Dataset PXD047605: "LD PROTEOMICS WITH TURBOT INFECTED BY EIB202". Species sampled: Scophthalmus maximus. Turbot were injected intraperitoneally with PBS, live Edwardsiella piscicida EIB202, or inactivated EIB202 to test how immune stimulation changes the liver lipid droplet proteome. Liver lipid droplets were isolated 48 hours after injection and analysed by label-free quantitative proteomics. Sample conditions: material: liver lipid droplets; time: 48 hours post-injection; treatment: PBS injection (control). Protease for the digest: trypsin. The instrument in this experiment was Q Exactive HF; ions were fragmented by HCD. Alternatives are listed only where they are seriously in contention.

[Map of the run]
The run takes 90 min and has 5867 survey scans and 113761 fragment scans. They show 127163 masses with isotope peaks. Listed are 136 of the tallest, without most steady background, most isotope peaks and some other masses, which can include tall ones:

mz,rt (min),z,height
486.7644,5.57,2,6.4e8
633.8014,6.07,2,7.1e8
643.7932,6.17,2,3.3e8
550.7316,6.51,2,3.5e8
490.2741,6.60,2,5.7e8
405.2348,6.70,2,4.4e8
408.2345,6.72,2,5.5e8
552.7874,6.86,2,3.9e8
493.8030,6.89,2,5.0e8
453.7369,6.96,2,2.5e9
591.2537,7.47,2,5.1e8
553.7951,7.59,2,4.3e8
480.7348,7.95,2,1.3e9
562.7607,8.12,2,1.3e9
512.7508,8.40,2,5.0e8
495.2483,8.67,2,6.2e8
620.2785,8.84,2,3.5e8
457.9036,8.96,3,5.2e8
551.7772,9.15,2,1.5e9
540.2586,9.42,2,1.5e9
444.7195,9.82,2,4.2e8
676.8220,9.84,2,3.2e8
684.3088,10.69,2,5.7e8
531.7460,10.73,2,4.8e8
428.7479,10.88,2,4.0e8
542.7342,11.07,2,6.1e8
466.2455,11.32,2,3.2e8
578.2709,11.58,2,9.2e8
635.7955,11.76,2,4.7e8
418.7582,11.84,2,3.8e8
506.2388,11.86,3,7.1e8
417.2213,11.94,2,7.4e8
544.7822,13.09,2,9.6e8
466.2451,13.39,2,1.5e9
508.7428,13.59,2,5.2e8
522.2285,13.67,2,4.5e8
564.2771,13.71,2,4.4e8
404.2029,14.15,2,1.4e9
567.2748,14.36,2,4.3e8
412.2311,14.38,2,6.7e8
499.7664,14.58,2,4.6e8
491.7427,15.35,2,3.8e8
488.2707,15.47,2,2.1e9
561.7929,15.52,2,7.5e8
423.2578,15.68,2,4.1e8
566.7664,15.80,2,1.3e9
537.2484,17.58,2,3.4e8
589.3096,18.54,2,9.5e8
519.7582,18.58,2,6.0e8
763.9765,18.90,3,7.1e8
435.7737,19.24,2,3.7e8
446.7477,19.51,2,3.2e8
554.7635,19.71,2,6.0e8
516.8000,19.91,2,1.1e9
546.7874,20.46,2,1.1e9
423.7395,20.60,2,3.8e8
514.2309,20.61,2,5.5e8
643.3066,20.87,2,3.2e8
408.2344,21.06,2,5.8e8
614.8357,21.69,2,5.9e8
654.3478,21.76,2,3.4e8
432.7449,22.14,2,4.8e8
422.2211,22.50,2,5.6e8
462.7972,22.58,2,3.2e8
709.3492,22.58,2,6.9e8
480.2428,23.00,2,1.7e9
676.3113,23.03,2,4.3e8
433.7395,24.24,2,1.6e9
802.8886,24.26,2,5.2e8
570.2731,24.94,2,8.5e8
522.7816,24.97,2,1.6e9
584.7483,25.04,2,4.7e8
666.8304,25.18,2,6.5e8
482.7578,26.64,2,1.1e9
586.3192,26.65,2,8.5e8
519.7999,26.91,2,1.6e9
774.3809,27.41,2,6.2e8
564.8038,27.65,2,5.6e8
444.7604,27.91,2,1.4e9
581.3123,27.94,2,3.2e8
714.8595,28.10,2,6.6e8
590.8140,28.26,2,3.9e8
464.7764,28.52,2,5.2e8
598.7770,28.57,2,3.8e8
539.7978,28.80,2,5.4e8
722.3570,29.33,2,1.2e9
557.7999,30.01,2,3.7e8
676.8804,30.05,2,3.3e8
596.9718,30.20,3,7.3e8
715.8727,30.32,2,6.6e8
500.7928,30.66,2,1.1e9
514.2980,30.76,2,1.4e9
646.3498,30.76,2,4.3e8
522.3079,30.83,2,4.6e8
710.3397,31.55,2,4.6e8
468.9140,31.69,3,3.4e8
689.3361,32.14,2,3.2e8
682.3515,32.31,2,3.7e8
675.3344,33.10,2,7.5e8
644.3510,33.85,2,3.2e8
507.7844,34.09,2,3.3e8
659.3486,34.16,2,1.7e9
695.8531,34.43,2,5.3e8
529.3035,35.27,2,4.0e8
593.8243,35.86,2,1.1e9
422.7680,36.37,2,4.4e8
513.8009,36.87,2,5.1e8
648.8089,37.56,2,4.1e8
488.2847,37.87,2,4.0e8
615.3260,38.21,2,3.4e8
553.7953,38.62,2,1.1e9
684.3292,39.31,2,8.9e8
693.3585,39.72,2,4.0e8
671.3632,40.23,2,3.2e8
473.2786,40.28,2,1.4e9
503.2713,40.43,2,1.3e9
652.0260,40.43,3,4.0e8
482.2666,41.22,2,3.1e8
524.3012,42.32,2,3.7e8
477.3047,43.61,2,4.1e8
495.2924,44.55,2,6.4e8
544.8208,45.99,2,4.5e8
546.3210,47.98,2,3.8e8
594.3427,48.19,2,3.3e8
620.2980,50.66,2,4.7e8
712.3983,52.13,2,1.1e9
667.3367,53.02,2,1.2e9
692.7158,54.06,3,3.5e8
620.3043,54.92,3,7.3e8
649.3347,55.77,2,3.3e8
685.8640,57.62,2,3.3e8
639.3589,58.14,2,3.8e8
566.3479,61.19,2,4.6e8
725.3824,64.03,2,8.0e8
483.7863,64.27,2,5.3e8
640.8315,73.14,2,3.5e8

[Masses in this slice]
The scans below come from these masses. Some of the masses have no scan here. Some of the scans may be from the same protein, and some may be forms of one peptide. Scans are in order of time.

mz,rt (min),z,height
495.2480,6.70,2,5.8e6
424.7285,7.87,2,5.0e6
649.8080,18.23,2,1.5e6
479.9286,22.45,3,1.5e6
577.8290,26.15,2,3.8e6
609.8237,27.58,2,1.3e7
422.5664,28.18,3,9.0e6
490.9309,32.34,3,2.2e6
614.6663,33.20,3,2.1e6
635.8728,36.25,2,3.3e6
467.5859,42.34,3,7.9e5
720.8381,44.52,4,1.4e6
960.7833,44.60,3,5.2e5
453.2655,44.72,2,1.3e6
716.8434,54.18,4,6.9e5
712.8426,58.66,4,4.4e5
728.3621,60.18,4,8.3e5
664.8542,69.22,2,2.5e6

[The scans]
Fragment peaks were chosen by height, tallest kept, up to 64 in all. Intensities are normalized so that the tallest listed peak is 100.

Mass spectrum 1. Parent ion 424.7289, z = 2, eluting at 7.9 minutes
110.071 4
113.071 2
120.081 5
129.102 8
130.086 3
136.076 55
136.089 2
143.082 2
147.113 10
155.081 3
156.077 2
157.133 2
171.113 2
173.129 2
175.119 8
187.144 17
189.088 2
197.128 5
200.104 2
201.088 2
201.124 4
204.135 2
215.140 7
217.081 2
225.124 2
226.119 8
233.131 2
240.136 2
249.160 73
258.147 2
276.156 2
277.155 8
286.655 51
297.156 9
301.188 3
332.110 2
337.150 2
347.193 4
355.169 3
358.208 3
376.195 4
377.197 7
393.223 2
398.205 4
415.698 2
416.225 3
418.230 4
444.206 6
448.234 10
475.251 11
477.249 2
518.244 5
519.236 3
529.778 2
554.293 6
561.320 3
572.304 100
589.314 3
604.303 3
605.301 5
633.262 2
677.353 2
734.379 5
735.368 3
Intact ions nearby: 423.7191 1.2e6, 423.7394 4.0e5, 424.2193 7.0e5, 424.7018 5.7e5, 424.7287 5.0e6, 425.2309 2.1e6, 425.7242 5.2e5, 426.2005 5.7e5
Ranking:
#1 YIPGAAEK	99%
From: Septin-type G domain-containing protein (F2P81_014153, A0A6A4SLI4)
Matched peaks:
  129.102 y1-H2O
  130.086 y1-NH3
  136.076 imm. Y
  143.082 int(AA)
  147.113 y1
  155.081 int(PG)
  200.104 int(GAA)
  201.088 int(AE)
  226.119 int(PGA)
  249.160 a2
  258.147 y2-H2O
  276.156 y2
  277.155 b2
  286.655 y6(2+)
  297.156 int(PGAA)
  347.193 y3
  418.230 y4
  475.251 y5
  554.293 y6-H2O
  572.304 y6

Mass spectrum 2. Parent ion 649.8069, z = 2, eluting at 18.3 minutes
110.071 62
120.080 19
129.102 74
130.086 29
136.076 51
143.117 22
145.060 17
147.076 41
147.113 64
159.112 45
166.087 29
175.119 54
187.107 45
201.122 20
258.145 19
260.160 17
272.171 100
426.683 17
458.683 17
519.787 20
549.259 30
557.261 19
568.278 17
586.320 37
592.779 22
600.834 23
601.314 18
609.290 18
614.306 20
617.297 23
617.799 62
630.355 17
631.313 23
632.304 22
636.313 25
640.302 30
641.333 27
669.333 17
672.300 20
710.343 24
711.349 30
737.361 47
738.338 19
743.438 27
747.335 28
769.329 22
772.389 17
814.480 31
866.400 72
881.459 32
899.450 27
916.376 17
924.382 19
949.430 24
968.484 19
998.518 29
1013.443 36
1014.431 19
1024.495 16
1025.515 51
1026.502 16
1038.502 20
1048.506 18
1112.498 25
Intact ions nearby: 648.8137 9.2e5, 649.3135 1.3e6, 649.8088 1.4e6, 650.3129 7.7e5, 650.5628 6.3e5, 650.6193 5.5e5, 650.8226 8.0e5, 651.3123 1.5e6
Ranking:
#1 SVVM[+15.9949]ETFNEAR	99%
From: THAP-type domain-containing protein (F2P81_015300, A0A6A4SM89)
Matched peaks:
  120.080 imm. F
  159.112 a2
  175.119 y1
  187.107 b2
  636.313 y5
  737.361 y6
  866.400 y7
  1013.443 y8
  1048.506 y9-CH4SO
  1112.498 y9

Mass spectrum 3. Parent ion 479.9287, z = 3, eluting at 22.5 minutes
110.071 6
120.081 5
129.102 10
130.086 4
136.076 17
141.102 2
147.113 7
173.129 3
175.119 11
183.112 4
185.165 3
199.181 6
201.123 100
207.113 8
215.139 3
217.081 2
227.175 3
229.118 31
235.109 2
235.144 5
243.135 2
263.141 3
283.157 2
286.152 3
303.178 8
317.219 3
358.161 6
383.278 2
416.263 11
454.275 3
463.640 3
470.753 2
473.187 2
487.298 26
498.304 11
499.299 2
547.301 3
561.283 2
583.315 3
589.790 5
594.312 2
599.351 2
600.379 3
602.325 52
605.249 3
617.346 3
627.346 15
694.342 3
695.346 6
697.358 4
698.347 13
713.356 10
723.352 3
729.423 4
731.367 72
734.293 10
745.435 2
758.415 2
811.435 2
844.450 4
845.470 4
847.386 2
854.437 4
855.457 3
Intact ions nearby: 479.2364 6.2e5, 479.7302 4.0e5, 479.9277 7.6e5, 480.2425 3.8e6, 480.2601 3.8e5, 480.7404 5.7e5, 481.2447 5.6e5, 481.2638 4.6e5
Ranking:
#1 RILDEIDEHGIK	90%
From: a variant or close relative of Septin-type G domain-containing protein (F2P81_014153, A0A6A4SLI4)
Matched peaks:
  110.071 imm. H
  129.102 y1-H2O
  130.086 y1-NH3
  147.113 y1
  283.157 y5-H2O(2+)
  317.219 y3
  383.278 b3
  454.275 y4
  498.304 b4
  561.283 b9(2+)
  583.315 y5
  589.790 b10(2+)
  599.351 a5
  627.346 b5
  698.347 y6
  811.435 y7
  855.457 b7
Likely co-fragmented peptide: DLEDALQR (2+, m/z 480.24): y1 175.119, b2 229.118, y2 303.178, b3 358.161, y3 416.263, b4 473.187, y4 487.298, y5 602.325, y6 731.367, y7 844.450

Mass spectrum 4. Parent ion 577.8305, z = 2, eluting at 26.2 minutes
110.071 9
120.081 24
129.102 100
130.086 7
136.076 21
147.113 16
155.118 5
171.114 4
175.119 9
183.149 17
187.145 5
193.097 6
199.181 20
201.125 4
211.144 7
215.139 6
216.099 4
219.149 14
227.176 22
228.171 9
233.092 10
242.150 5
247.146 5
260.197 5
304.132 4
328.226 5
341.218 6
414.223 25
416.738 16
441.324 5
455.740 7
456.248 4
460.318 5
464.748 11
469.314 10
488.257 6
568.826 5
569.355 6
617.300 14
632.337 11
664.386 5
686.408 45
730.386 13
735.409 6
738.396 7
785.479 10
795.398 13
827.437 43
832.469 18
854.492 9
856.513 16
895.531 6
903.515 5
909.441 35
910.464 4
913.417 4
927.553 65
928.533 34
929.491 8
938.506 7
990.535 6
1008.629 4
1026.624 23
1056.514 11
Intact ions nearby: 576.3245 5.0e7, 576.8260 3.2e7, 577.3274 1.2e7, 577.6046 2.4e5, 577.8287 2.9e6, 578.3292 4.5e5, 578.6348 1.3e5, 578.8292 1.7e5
Ranking:
#1 ILTPLEANQR	95%
From: THAP-type domain-containing protein (F2P81_015300, A0A6A4SM89)
Matched peaks:
  175.119 y1
  199.181 a2
  227.176 b2
  328.226 b3
  414.223 y7(2+)
  455.740 y8-H2O(2+)
  464.748 y8(2+)
  488.257 y4
  568.826 precursor-H2O(2+)
  617.300 y5
  730.386 y6
  827.437 y7
Likely co-fragmented peptide: KVAAVPESLLK (2+, m/z 577.86): y1 147.113, b2 228.171, y2 260.197, b5 469.314, y6 686.408, y7 785.479, y8 856.513, b9 895.531, y9 927.553, y10 1026.624

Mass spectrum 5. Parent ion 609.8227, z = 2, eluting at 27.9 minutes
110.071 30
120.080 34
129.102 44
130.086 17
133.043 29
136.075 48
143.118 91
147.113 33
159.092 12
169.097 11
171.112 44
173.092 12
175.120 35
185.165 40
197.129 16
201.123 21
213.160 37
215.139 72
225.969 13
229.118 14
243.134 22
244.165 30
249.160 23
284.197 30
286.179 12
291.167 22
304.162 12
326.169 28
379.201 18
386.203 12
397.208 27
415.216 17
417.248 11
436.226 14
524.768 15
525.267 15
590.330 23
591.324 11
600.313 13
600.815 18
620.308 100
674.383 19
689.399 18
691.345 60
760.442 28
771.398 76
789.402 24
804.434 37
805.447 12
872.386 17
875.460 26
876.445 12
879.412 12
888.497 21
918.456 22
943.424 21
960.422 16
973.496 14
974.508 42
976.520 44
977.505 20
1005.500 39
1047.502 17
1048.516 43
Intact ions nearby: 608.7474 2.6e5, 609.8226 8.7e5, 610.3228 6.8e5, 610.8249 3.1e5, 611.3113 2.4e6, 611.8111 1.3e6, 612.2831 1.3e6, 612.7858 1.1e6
Ranking:
#1 AVC[+57.0215]QAVWIGSK	90%
From: THAP-type domain-containing protein (F2P81_015300, A0A6A4SM89)
Matched peaks:
  129.102 y1-H2O
  130.086 y1-NH3
  133.043 imm. C(cam)
  143.118 a2
  147.113 y1
  159.092 imm. W
  171.112 b2
  291.167 y3
  524.768 y9(2+)
  525.267 y9(2+) isotope
  590.330 y5
  600.815 precursor-H2O(2+)
  689.399 y6
  760.442 y7
  888.497 y8
  1048.516 y9

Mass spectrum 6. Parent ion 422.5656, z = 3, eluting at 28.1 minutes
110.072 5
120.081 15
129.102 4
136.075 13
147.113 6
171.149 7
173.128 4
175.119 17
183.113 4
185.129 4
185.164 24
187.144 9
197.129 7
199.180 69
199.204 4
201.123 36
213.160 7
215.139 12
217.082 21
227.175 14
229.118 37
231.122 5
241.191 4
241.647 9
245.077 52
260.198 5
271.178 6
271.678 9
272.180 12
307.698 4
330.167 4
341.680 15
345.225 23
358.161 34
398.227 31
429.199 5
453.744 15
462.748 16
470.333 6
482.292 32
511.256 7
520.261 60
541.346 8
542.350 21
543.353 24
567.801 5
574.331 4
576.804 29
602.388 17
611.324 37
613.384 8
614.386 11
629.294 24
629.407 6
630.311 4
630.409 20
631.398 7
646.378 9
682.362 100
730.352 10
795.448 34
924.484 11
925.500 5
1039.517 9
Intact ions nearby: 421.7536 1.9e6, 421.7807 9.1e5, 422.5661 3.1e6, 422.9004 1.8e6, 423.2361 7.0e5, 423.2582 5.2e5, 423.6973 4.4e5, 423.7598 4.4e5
Ranking:
#1 ILDEIAEHGIR	99%
From: Septin-type G domain-containing protein (F2P81_014153, A0A6A4SLI4)
Matched peaks:
  110.072 imm. H
  175.119 y1
  185.129 int(IA)
  199.180 a2
  201.123 int(LD-CO)
  217.082 int(DE-CO)
  227.175 b2
  229.118 int(LD)
  241.647 y4(2+)
  245.077 int(DE)
  271.178 y2-NH3
  345.225 y3
  358.161 int(LDE)
  398.227 y7(2+)
  429.199 int(DEIA)
  453.744 y8-H2O(2+)
  462.748 y8(2+)
  511.256 y9-H2O(2+)
  520.261 y9(2+)
  567.801 y10-H2O(2+)
  576.804 y10(2+)
  611.324 y5
  682.362 y6
  795.448 y7
  924.484 y8
  1039.517 y9

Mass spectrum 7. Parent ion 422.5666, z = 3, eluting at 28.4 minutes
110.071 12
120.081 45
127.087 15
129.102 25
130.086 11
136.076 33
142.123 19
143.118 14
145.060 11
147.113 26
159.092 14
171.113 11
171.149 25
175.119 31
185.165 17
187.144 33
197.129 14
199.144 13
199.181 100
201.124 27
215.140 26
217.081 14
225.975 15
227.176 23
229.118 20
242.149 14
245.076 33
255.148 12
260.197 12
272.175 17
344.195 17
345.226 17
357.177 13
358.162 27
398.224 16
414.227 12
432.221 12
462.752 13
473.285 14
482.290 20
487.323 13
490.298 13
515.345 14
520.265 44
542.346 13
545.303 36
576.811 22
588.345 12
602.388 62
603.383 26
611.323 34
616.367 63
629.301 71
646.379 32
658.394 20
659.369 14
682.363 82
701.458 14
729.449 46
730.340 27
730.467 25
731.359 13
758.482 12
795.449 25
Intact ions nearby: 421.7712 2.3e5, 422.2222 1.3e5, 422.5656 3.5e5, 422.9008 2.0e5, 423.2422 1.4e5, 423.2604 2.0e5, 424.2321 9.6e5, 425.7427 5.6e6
Same precursor as scan 6 and at about the same time. Shared peaks include scan 6's y3, y5, y6, y7, y7(2+), y8(2+), y9(2+) and y10(2+).
Ranking:
#1 ILDEIAEHGIR	99%
From: Septin-type G domain-containing protein (F2P81_014153, A0A6A4SLI4)
Matched peaks:
  110.071 imm. H
  175.119 y1
  199.181 a2
  227.176 b2
  345.226 y3
  358.162 int(LDE)
  398.224 y7(2+)
  462.752 y8(2+)
  482.290 y4
  520.265 y9(2+)
  576.811 y10(2+)
  611.323 y5
  682.363 y6
  795.449 y7

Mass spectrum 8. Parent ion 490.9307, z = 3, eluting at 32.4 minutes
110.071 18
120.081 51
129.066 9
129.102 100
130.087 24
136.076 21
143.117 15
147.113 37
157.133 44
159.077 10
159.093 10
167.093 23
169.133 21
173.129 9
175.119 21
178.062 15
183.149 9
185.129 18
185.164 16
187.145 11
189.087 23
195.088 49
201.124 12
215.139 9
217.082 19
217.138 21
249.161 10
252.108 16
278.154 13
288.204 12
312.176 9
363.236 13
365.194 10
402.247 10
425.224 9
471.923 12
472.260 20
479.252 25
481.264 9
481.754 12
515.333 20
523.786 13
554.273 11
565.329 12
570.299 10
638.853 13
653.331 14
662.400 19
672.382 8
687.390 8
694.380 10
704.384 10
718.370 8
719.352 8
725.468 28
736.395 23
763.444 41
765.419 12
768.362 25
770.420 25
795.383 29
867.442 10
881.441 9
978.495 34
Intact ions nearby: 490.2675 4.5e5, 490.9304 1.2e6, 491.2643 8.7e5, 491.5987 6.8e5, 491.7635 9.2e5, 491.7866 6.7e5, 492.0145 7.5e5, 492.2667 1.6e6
Ranking:
#1 GHGLKPLDVEFMK	99%
From: Septin-type G domain-containing protein (F2P81_014153, A0A6A4SLI4)
Matched peaks:
  110.071 imm. H
  120.081 imm. F
  129.102 y1-H2O
  130.087 y1-NH3
  147.113 y1
  167.093 a2
  195.088 b2
  252.108 b3
  278.154 y2
  365.194 b4
  425.224 y3
  471.923 y12(3+)
  472.260 y12(3+) isotope
  523.786 b10(2+)
  554.273 y4
  638.853 y11(2+)
  653.331 y5
  768.362 y6
  881.441 y7
  978.495 y8

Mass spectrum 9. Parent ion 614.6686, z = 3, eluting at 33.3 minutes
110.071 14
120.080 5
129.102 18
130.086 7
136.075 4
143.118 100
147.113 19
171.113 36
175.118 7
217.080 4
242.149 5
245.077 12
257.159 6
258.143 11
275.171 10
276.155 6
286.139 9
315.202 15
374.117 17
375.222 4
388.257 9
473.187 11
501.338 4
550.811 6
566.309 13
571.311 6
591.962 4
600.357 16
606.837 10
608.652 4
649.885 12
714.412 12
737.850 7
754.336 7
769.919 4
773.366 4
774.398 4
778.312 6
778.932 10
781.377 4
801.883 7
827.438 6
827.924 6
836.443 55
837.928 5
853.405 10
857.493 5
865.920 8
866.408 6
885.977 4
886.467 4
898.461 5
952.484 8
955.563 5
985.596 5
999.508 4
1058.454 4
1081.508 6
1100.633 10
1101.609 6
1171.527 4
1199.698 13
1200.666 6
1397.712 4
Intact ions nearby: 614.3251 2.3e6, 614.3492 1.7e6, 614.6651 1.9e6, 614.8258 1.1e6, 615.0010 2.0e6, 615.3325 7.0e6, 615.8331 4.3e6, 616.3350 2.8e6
Ranking:
#1 AVDEEVVDKDQILLQK	99%
From: Septin-type G domain-containing protein (F2P81_014153, A0A6A4SLI4)
Matched peaks:
  129.102 y1-H2O
  130.086 y1-NH3
  143.118 a2
  147.113 y1
  171.113 b2
  217.080 int(DE-CO)
  242.149 int(QI)
  245.077 int(DE)
  257.159 y2-H2O
  258.143 a3
  275.171 y2
  286.139 b3
  374.117 int(DEE)
  388.257 y3
  473.187 int(VDEE)
  501.338 y4
  550.811 y9(2+)
  600.357 y10(2+)
  608.652 precursor-H2O(3+)
  649.885 y11(2+)
  714.412 y12(2+)
  769.919 y13-H2O(2+)
  778.932 y13(2+)
  827.438 y14-H2O(2+)
  827.924 y14-NH3(2+)
  836.443 y14(2+)
  857.493 y7
  885.977 y15(2+)
  985.596 y8
  1100.633 y9
  1199.698 y10

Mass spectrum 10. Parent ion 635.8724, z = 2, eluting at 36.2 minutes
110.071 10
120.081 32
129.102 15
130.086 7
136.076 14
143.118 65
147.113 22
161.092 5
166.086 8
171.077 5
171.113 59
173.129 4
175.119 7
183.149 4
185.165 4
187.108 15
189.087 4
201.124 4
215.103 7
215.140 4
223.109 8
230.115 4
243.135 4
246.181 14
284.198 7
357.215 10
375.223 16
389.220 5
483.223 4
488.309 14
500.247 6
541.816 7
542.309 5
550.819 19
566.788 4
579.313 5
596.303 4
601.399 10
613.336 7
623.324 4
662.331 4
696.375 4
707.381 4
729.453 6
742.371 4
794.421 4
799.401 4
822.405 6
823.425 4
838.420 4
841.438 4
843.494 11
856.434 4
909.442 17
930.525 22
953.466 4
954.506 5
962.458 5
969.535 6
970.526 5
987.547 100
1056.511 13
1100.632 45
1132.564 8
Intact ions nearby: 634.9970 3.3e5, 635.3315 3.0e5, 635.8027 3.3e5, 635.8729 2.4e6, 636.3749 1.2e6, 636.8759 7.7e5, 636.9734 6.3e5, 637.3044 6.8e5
Ranking:
#1 AVIGSNQLIEVK	99%
From: Septin-type G domain-containing protein (F2P81_014153, A0A6A4SLI4)
Matched peaks:
  129.102 y1-H2O
  130.086 y1-NH3
  143.118 a2
  147.113 y1
  171.113 b2
  215.140 int(IE-CO)
  243.135 int(IE)
  246.181 y2
  284.198 b3
  357.215 y3-H2O
  375.223 y3
  488.309 y4
  541.816 y10-H2O(2+)
  542.309 y10-NH3(2+)
  550.819 y10(2+)
  729.453 y6
  843.494 y7
  930.525 y8
  969.535 y9-H2O
  970.526 y9-NH3
  987.547 y9
  1100.632 y10

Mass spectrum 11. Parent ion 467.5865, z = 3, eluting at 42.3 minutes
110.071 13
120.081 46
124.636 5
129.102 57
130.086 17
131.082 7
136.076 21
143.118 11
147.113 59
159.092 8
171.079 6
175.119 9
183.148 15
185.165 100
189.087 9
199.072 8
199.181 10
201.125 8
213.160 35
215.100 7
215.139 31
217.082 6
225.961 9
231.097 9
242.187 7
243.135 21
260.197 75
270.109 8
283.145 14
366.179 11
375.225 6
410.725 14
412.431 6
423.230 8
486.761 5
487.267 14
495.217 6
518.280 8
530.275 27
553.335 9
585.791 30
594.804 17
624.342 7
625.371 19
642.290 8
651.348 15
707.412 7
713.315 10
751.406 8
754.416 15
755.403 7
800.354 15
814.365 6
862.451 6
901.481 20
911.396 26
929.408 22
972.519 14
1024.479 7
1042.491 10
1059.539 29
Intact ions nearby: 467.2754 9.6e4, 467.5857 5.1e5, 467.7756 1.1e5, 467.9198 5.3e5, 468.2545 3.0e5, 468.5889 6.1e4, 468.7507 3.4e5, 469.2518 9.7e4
Ranking:
#1 VLESAFEHLDIK	99%
From: FAM21/CAPZIP domain-containing protein (washc2c, A0A8D2ZL82)
Matched peaks:
  110.071 imm. H
  120.081 imm. F
  129.102 y1-H2O
  130.086 y1-NH3
  147.113 y1
  185.165 a2
  189.087 int(ES-CO)
  199.072 int(ES-H2O)
  213.160 b2
  215.139 int(LE-CO)
  217.082 int(ES)
  242.187 y2-H2O
  243.135 int(LE)
  260.197 y2
  366.179 int(HLD)
  375.225 y3
  486.761 y8(2+)
  495.217 int(EHLD)
  530.275 y9(2+)
  585.791 y10-H2O(2+)
  594.804 y10(2+)
  625.371 y5
  651.348 y11(2+)
  754.416 y6
  901.481 y7
  972.519 y8
  1059.539 y9

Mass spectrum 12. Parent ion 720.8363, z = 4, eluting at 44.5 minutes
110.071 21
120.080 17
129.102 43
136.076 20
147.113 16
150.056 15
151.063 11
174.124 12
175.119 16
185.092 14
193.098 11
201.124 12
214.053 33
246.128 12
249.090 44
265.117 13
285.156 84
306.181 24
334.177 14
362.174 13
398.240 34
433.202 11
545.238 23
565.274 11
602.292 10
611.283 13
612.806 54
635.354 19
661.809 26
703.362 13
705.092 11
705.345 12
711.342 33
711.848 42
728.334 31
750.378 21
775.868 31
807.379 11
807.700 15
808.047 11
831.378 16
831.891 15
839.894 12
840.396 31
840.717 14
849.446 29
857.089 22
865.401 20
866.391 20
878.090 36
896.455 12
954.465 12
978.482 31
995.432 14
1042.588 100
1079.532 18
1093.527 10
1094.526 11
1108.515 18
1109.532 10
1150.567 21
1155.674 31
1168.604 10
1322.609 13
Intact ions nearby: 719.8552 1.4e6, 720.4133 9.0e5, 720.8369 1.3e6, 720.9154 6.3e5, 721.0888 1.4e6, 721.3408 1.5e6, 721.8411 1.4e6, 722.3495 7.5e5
Ranking:
#1 TM[+15.9949]LVTHM[+15.9949]QDLQEVTQDLHYENFR	99%
From: Septin-type G domain-containing protein (F2P81_014153, A0A6A4SLI4)
Matched peaks:
  110.071 imm. H
  120.080 imm. F
  136.076 imm. Y
  175.119 y1
  185.092 b2-CH4SO
  249.090 b2
  334.177 a3
  362.174 b3
  433.202 y6(2+)
  545.238 b9(2+)
  565.274 y4
  611.283 y9(2+)
  635.354 b6-CH4SO
  661.809 y10(2+)
  711.342 y11(2+)
  711.848 y11(2+) isotope
  728.334 y5
  775.868 y12(2+)
  807.379 y19(3+)
  831.378 y13-NH3(2+)
  839.894 y13(2+)
  840.396 y20(3+)
  865.401 y6
  878.090 y21(3+)
  978.482 y7
  1322.609 y10

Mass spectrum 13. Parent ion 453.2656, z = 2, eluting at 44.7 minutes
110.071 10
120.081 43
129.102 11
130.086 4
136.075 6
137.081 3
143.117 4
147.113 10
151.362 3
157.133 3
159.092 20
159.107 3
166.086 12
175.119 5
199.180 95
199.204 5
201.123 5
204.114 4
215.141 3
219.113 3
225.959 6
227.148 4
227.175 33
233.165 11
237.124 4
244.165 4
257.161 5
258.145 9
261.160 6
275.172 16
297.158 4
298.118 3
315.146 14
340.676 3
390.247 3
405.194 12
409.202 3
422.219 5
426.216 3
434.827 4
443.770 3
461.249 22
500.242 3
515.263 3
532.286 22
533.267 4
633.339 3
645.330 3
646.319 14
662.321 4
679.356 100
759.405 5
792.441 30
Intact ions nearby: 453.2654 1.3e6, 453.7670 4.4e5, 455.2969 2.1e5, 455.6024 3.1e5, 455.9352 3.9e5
Ranking:
#1 ILFAWQK	99%
From: THAP-type domain-containing protein (F2P81_015300, A0A6A4SM89)
Matched peaks:
  120.081 imm. F
  129.102 y1-H2O
  130.086 y1-NH3
  147.113 y1
  159.092 imm. W
  199.180 a2
  219.113 int(FA)
  227.175 b2
  233.165 int(LF-CO)
  257.161 y2-H2O
  258.145 y2-NH3
  261.160 int(LF)
  275.172 y2
  315.146 int(WQ)
  405.194 int(FAW)
  461.249 y3
  515.263 y4-NH3
  532.286 y4
  662.321 y5-NH3
  679.356 y5
  792.441 y6

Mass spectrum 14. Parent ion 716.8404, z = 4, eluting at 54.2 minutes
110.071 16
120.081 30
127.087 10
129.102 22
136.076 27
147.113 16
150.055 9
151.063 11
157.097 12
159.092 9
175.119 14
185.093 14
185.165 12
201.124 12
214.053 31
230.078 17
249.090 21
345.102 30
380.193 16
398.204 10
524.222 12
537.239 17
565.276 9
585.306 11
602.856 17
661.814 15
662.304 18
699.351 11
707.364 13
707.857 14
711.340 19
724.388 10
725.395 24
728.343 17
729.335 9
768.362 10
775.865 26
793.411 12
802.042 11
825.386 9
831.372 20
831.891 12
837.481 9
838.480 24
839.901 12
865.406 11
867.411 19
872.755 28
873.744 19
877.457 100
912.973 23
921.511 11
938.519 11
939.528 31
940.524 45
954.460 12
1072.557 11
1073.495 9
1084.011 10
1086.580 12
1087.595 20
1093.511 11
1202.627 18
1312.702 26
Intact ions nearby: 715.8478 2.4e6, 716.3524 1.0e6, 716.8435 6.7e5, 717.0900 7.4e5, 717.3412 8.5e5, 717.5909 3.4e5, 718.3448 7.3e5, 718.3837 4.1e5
Compared with scan 12, this peptide measures about 15.98 Da lighter. Recurring here: scan 12's y1, y4, y5, y6, y10(2+), y11(2+), y12(2+) and y13(2+). Shifted by that mass, divided by the ion's charge: that scan's b9(2+) to 537.239, y19(3+) to 802.042, y21(3+) to 872.755.
Ranking:
#1 TM[+15.9949]LVTHMQDLQEVTQDLHYENFR	98%
From: Septin-type G domain-containing protein (F2P81_014153, A0A6A4SLI4)
Matched peaks:
  110.071 imm. H
  120.081 imm. F
  136.076 imm. Y
  175.119 y1
  185.093 b2-CH4SO
  249.090 b2
  537.239 b9(2+)
  565.276 y4
  661.814 y10(2+)
  699.351 b6
  711.340 y11(2+)
  728.343 y5
  768.362 y18(3+)
  775.865 y12(2+)
  802.042 y19(3+)
  831.372 y13-NH3(2+)
  839.901 y13(2+)
  865.406 y6
  872.755 y21(3+)
  1073.495 b9
  1093.511 y8

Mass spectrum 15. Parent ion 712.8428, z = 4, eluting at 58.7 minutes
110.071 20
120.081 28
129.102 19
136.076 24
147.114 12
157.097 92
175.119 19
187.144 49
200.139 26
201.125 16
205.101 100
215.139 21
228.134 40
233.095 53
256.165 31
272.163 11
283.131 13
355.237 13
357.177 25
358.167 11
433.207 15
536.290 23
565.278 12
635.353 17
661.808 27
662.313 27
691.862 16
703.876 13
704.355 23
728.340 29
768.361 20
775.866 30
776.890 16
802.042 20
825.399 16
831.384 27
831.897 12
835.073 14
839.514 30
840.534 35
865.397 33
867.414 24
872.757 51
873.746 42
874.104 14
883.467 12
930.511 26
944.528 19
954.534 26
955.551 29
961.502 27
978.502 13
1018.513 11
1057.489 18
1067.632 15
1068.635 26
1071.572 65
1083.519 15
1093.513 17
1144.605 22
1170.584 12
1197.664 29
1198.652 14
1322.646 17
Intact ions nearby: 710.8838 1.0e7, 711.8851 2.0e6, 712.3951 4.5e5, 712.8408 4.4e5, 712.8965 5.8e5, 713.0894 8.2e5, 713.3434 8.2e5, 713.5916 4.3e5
Relative to scan 14, the neutral mass is about 15.99 Da lighter. Recurring here: scan 14's y5, y6, y8, y10(2+), y12(2+), y18(3+), y19(3+) and y21(3+). Moved by the same mass: that scan's b2 to 233.095, b9 to 1057.489.
Ranking:
#1 TMLVTHMQDLQEVTQDLHYENFR	99%
From: Septin-type G domain-containing protein (F2P81_014153, A0A6A4SLI4)
Matched peaks:
  110.071 imm. H
  120.081 imm. F
  136.076 imm. Y
  175.119 y1
  205.101 a2
  233.095 b2
  357.177 int(QDL)
  433.207 y6(2+)
  565.278 y4
  661.808 y10(2+)
  662.313 y10(2+) isotope
  728.340 y5
  768.361 y18(3+)
  775.866 y12(2+)
  802.042 y19(3+)
  831.384 y13-NH3(2+)
  835.073 y20(3+)
  865.397 y6
  872.757 y21(3+)
  978.502 y7
  1057.489 b9
  1083.519 y17(2+)
  1093.513 y8
  1170.584 b10
  1322.646 y10

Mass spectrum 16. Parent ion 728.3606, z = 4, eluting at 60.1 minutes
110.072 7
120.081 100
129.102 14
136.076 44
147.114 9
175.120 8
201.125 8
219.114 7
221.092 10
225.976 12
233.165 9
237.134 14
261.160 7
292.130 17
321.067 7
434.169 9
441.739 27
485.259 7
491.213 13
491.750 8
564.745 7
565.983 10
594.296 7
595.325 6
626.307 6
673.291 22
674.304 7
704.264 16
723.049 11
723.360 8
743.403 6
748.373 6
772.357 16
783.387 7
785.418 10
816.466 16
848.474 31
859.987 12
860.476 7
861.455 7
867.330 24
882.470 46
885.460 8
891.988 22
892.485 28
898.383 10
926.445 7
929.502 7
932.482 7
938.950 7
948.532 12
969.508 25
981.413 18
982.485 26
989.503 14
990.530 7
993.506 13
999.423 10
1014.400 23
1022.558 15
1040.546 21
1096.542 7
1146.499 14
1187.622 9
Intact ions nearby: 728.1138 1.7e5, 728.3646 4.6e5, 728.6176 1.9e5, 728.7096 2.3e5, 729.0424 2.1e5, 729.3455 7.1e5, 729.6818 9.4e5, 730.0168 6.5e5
Ranking:
#1 VHC[+57.0215]C[+57.0215]FYFISPLGHGLKPLDVQFM[+15.9949]K as its M+1 isotope	90%
From: a variant or close relative of Septin-type G domain-containing protein (F2P81_014153, A0A6A4SLI4)
Matched peaks:
  110.072 imm. H
  120.081 imm. F
  129.102 y1-H2O
  136.076 imm. Y
  147.114 y1
  237.134 b2
  434.169 b6(2+)
  565.983 y15(3+)
  704.264 b5
  743.403 y13(2+)
  816.466 y15-CH4SO(2+)
  848.474 y15(2+)
  859.987 y16-CH4SO(2+)
  867.330 b6
  891.988 y16(2+)
  892.485 y16(2+) isotope
  948.532 y17(2+)
  993.506 y8
  1014.400 b7

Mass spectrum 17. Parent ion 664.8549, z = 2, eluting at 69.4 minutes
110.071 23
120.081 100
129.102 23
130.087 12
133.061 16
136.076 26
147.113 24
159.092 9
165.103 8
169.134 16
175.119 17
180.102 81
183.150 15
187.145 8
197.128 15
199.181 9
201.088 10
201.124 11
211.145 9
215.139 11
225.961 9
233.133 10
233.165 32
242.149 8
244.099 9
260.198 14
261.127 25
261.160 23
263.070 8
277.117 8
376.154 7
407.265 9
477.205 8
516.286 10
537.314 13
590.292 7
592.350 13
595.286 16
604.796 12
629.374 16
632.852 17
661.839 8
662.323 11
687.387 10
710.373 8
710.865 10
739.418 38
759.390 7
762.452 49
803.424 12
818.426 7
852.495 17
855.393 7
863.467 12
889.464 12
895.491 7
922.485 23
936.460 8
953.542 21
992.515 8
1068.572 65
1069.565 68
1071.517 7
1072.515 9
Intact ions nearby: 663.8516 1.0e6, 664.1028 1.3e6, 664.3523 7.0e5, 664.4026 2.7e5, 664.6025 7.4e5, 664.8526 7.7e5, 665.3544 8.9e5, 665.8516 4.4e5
Ranking:
#1 LM[+15.9949]DTIFNAFLK	90%
From: THAP-type domain-containing protein (F2P81_015300, A0A6A4SM89)
Matched peaks:
  120.081 imm. F
  129.102 y1-H2O
  130.087 y1-NH3
  147.113 y1
  197.128 b2-CH4SO
  233.133 a2
  260.198 y2
  261.127 b2
  376.154 b3
  407.265 y3
  477.205 b4
  590.292 b5
  592.350 y5
  632.852 precursor-CH4SO(2+)
  739.418 y6
  852.495 y7
  953.542 y8
  1068.572 y9
Likely co-fragmented peptide: THNLEPYFESFINNLR (3+, m/z 665.33): y1 175.119, y4 516.286, b5 595.286, y5 629.374, y8 992.515

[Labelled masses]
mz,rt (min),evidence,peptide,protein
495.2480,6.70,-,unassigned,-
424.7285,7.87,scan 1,YIPGAAEK,Septin-type G domain-containing protein (A0A6A4SLI4)
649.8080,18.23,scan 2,SVVM[+15.9949]ETFNEAR,THAP-type domain-containing protein (A0A6A4SM89)
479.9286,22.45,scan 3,RILDEIDEHGIK,a variant or close relative of Septin-type G domain-containing protein (A0A6A4SLI4)
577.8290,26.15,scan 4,ILTPLEANQR,THAP-type domain-containing protein (A0A6A4SM89)
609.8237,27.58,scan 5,AVC[+57.0215]QAVWIGSK,THAP-type domain-containing protein (A0A6A4SM89)
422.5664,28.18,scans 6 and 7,ILDEIAEHGIR,Septin-type G domain-containing protein (A0A6A4SLI4)
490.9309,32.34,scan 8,GHGLKPLDVEFMK,Septin-type G domain-containing protein (A0A6A4SLI4)
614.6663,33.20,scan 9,AVDEEVVDKDQILLQK,Septin-type G domain-containing protein (A0A6A4SLI4)
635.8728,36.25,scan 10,AVIGSNQLIEVK,Septin-type G domain-containing protein (A0A6A4SLI4)
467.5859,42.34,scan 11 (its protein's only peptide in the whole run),VLESAFEHLDIK,washc2c (rests on one peptide)
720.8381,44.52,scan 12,TM[+15.9949]LVTHM[+15.9949]QDLQEVTQDLHYENFR,Septin-type G domain-containing protein (A0A6A4SLI4)
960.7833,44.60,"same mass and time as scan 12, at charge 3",TM[+15.9949]LVTHM[+15.9949]QDLQEVTQDLHYENFR,Septin-type G domain-containing protein (A0A6A4SLI4)
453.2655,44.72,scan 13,ILFAWQK,THAP-type domain-containing protein (A0A6A4SM89)
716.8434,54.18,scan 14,TM[+15.9949]LVTHMQDLQEVTQDLHYENFR,Septin-type G domain-containing protein (A0A6A4SLI4)
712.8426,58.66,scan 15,TMLVTHMQDLQEVTQDLHYENFR,Septin-type G domain-containing protein (A0A6A4SLI4)
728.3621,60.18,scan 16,VHC[+57.0215]C[+57.0215]FYFISPLGHGLKPLDVQFM[+15.9949]K as its M+1 isotope,a variant or close relative of Septin-type G domain-containing protein (A0A6A4SLI4)
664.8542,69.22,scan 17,LM[+15.9949]DTIFNAFLK,THAP-type domain-containing protein (A0A6A4SM89)

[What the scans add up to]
- Scans 1, 3, 6, 7, 8, 9, 10, 12, 14, 15 and 16: 8 peptides of Septin-type G domain-containing protein (F2P81_014153, A0A6A4SLI4) or of its close relatives.
- Scans 2, 4, 5, 13 and 17: 5 peptides of THAP-type domain-containing protein (F2P81_015300, A0A6A4SM89). These scans cover residues 122-128, 256-266, 280-289, 354-364 and 391-401 of its 845 residues.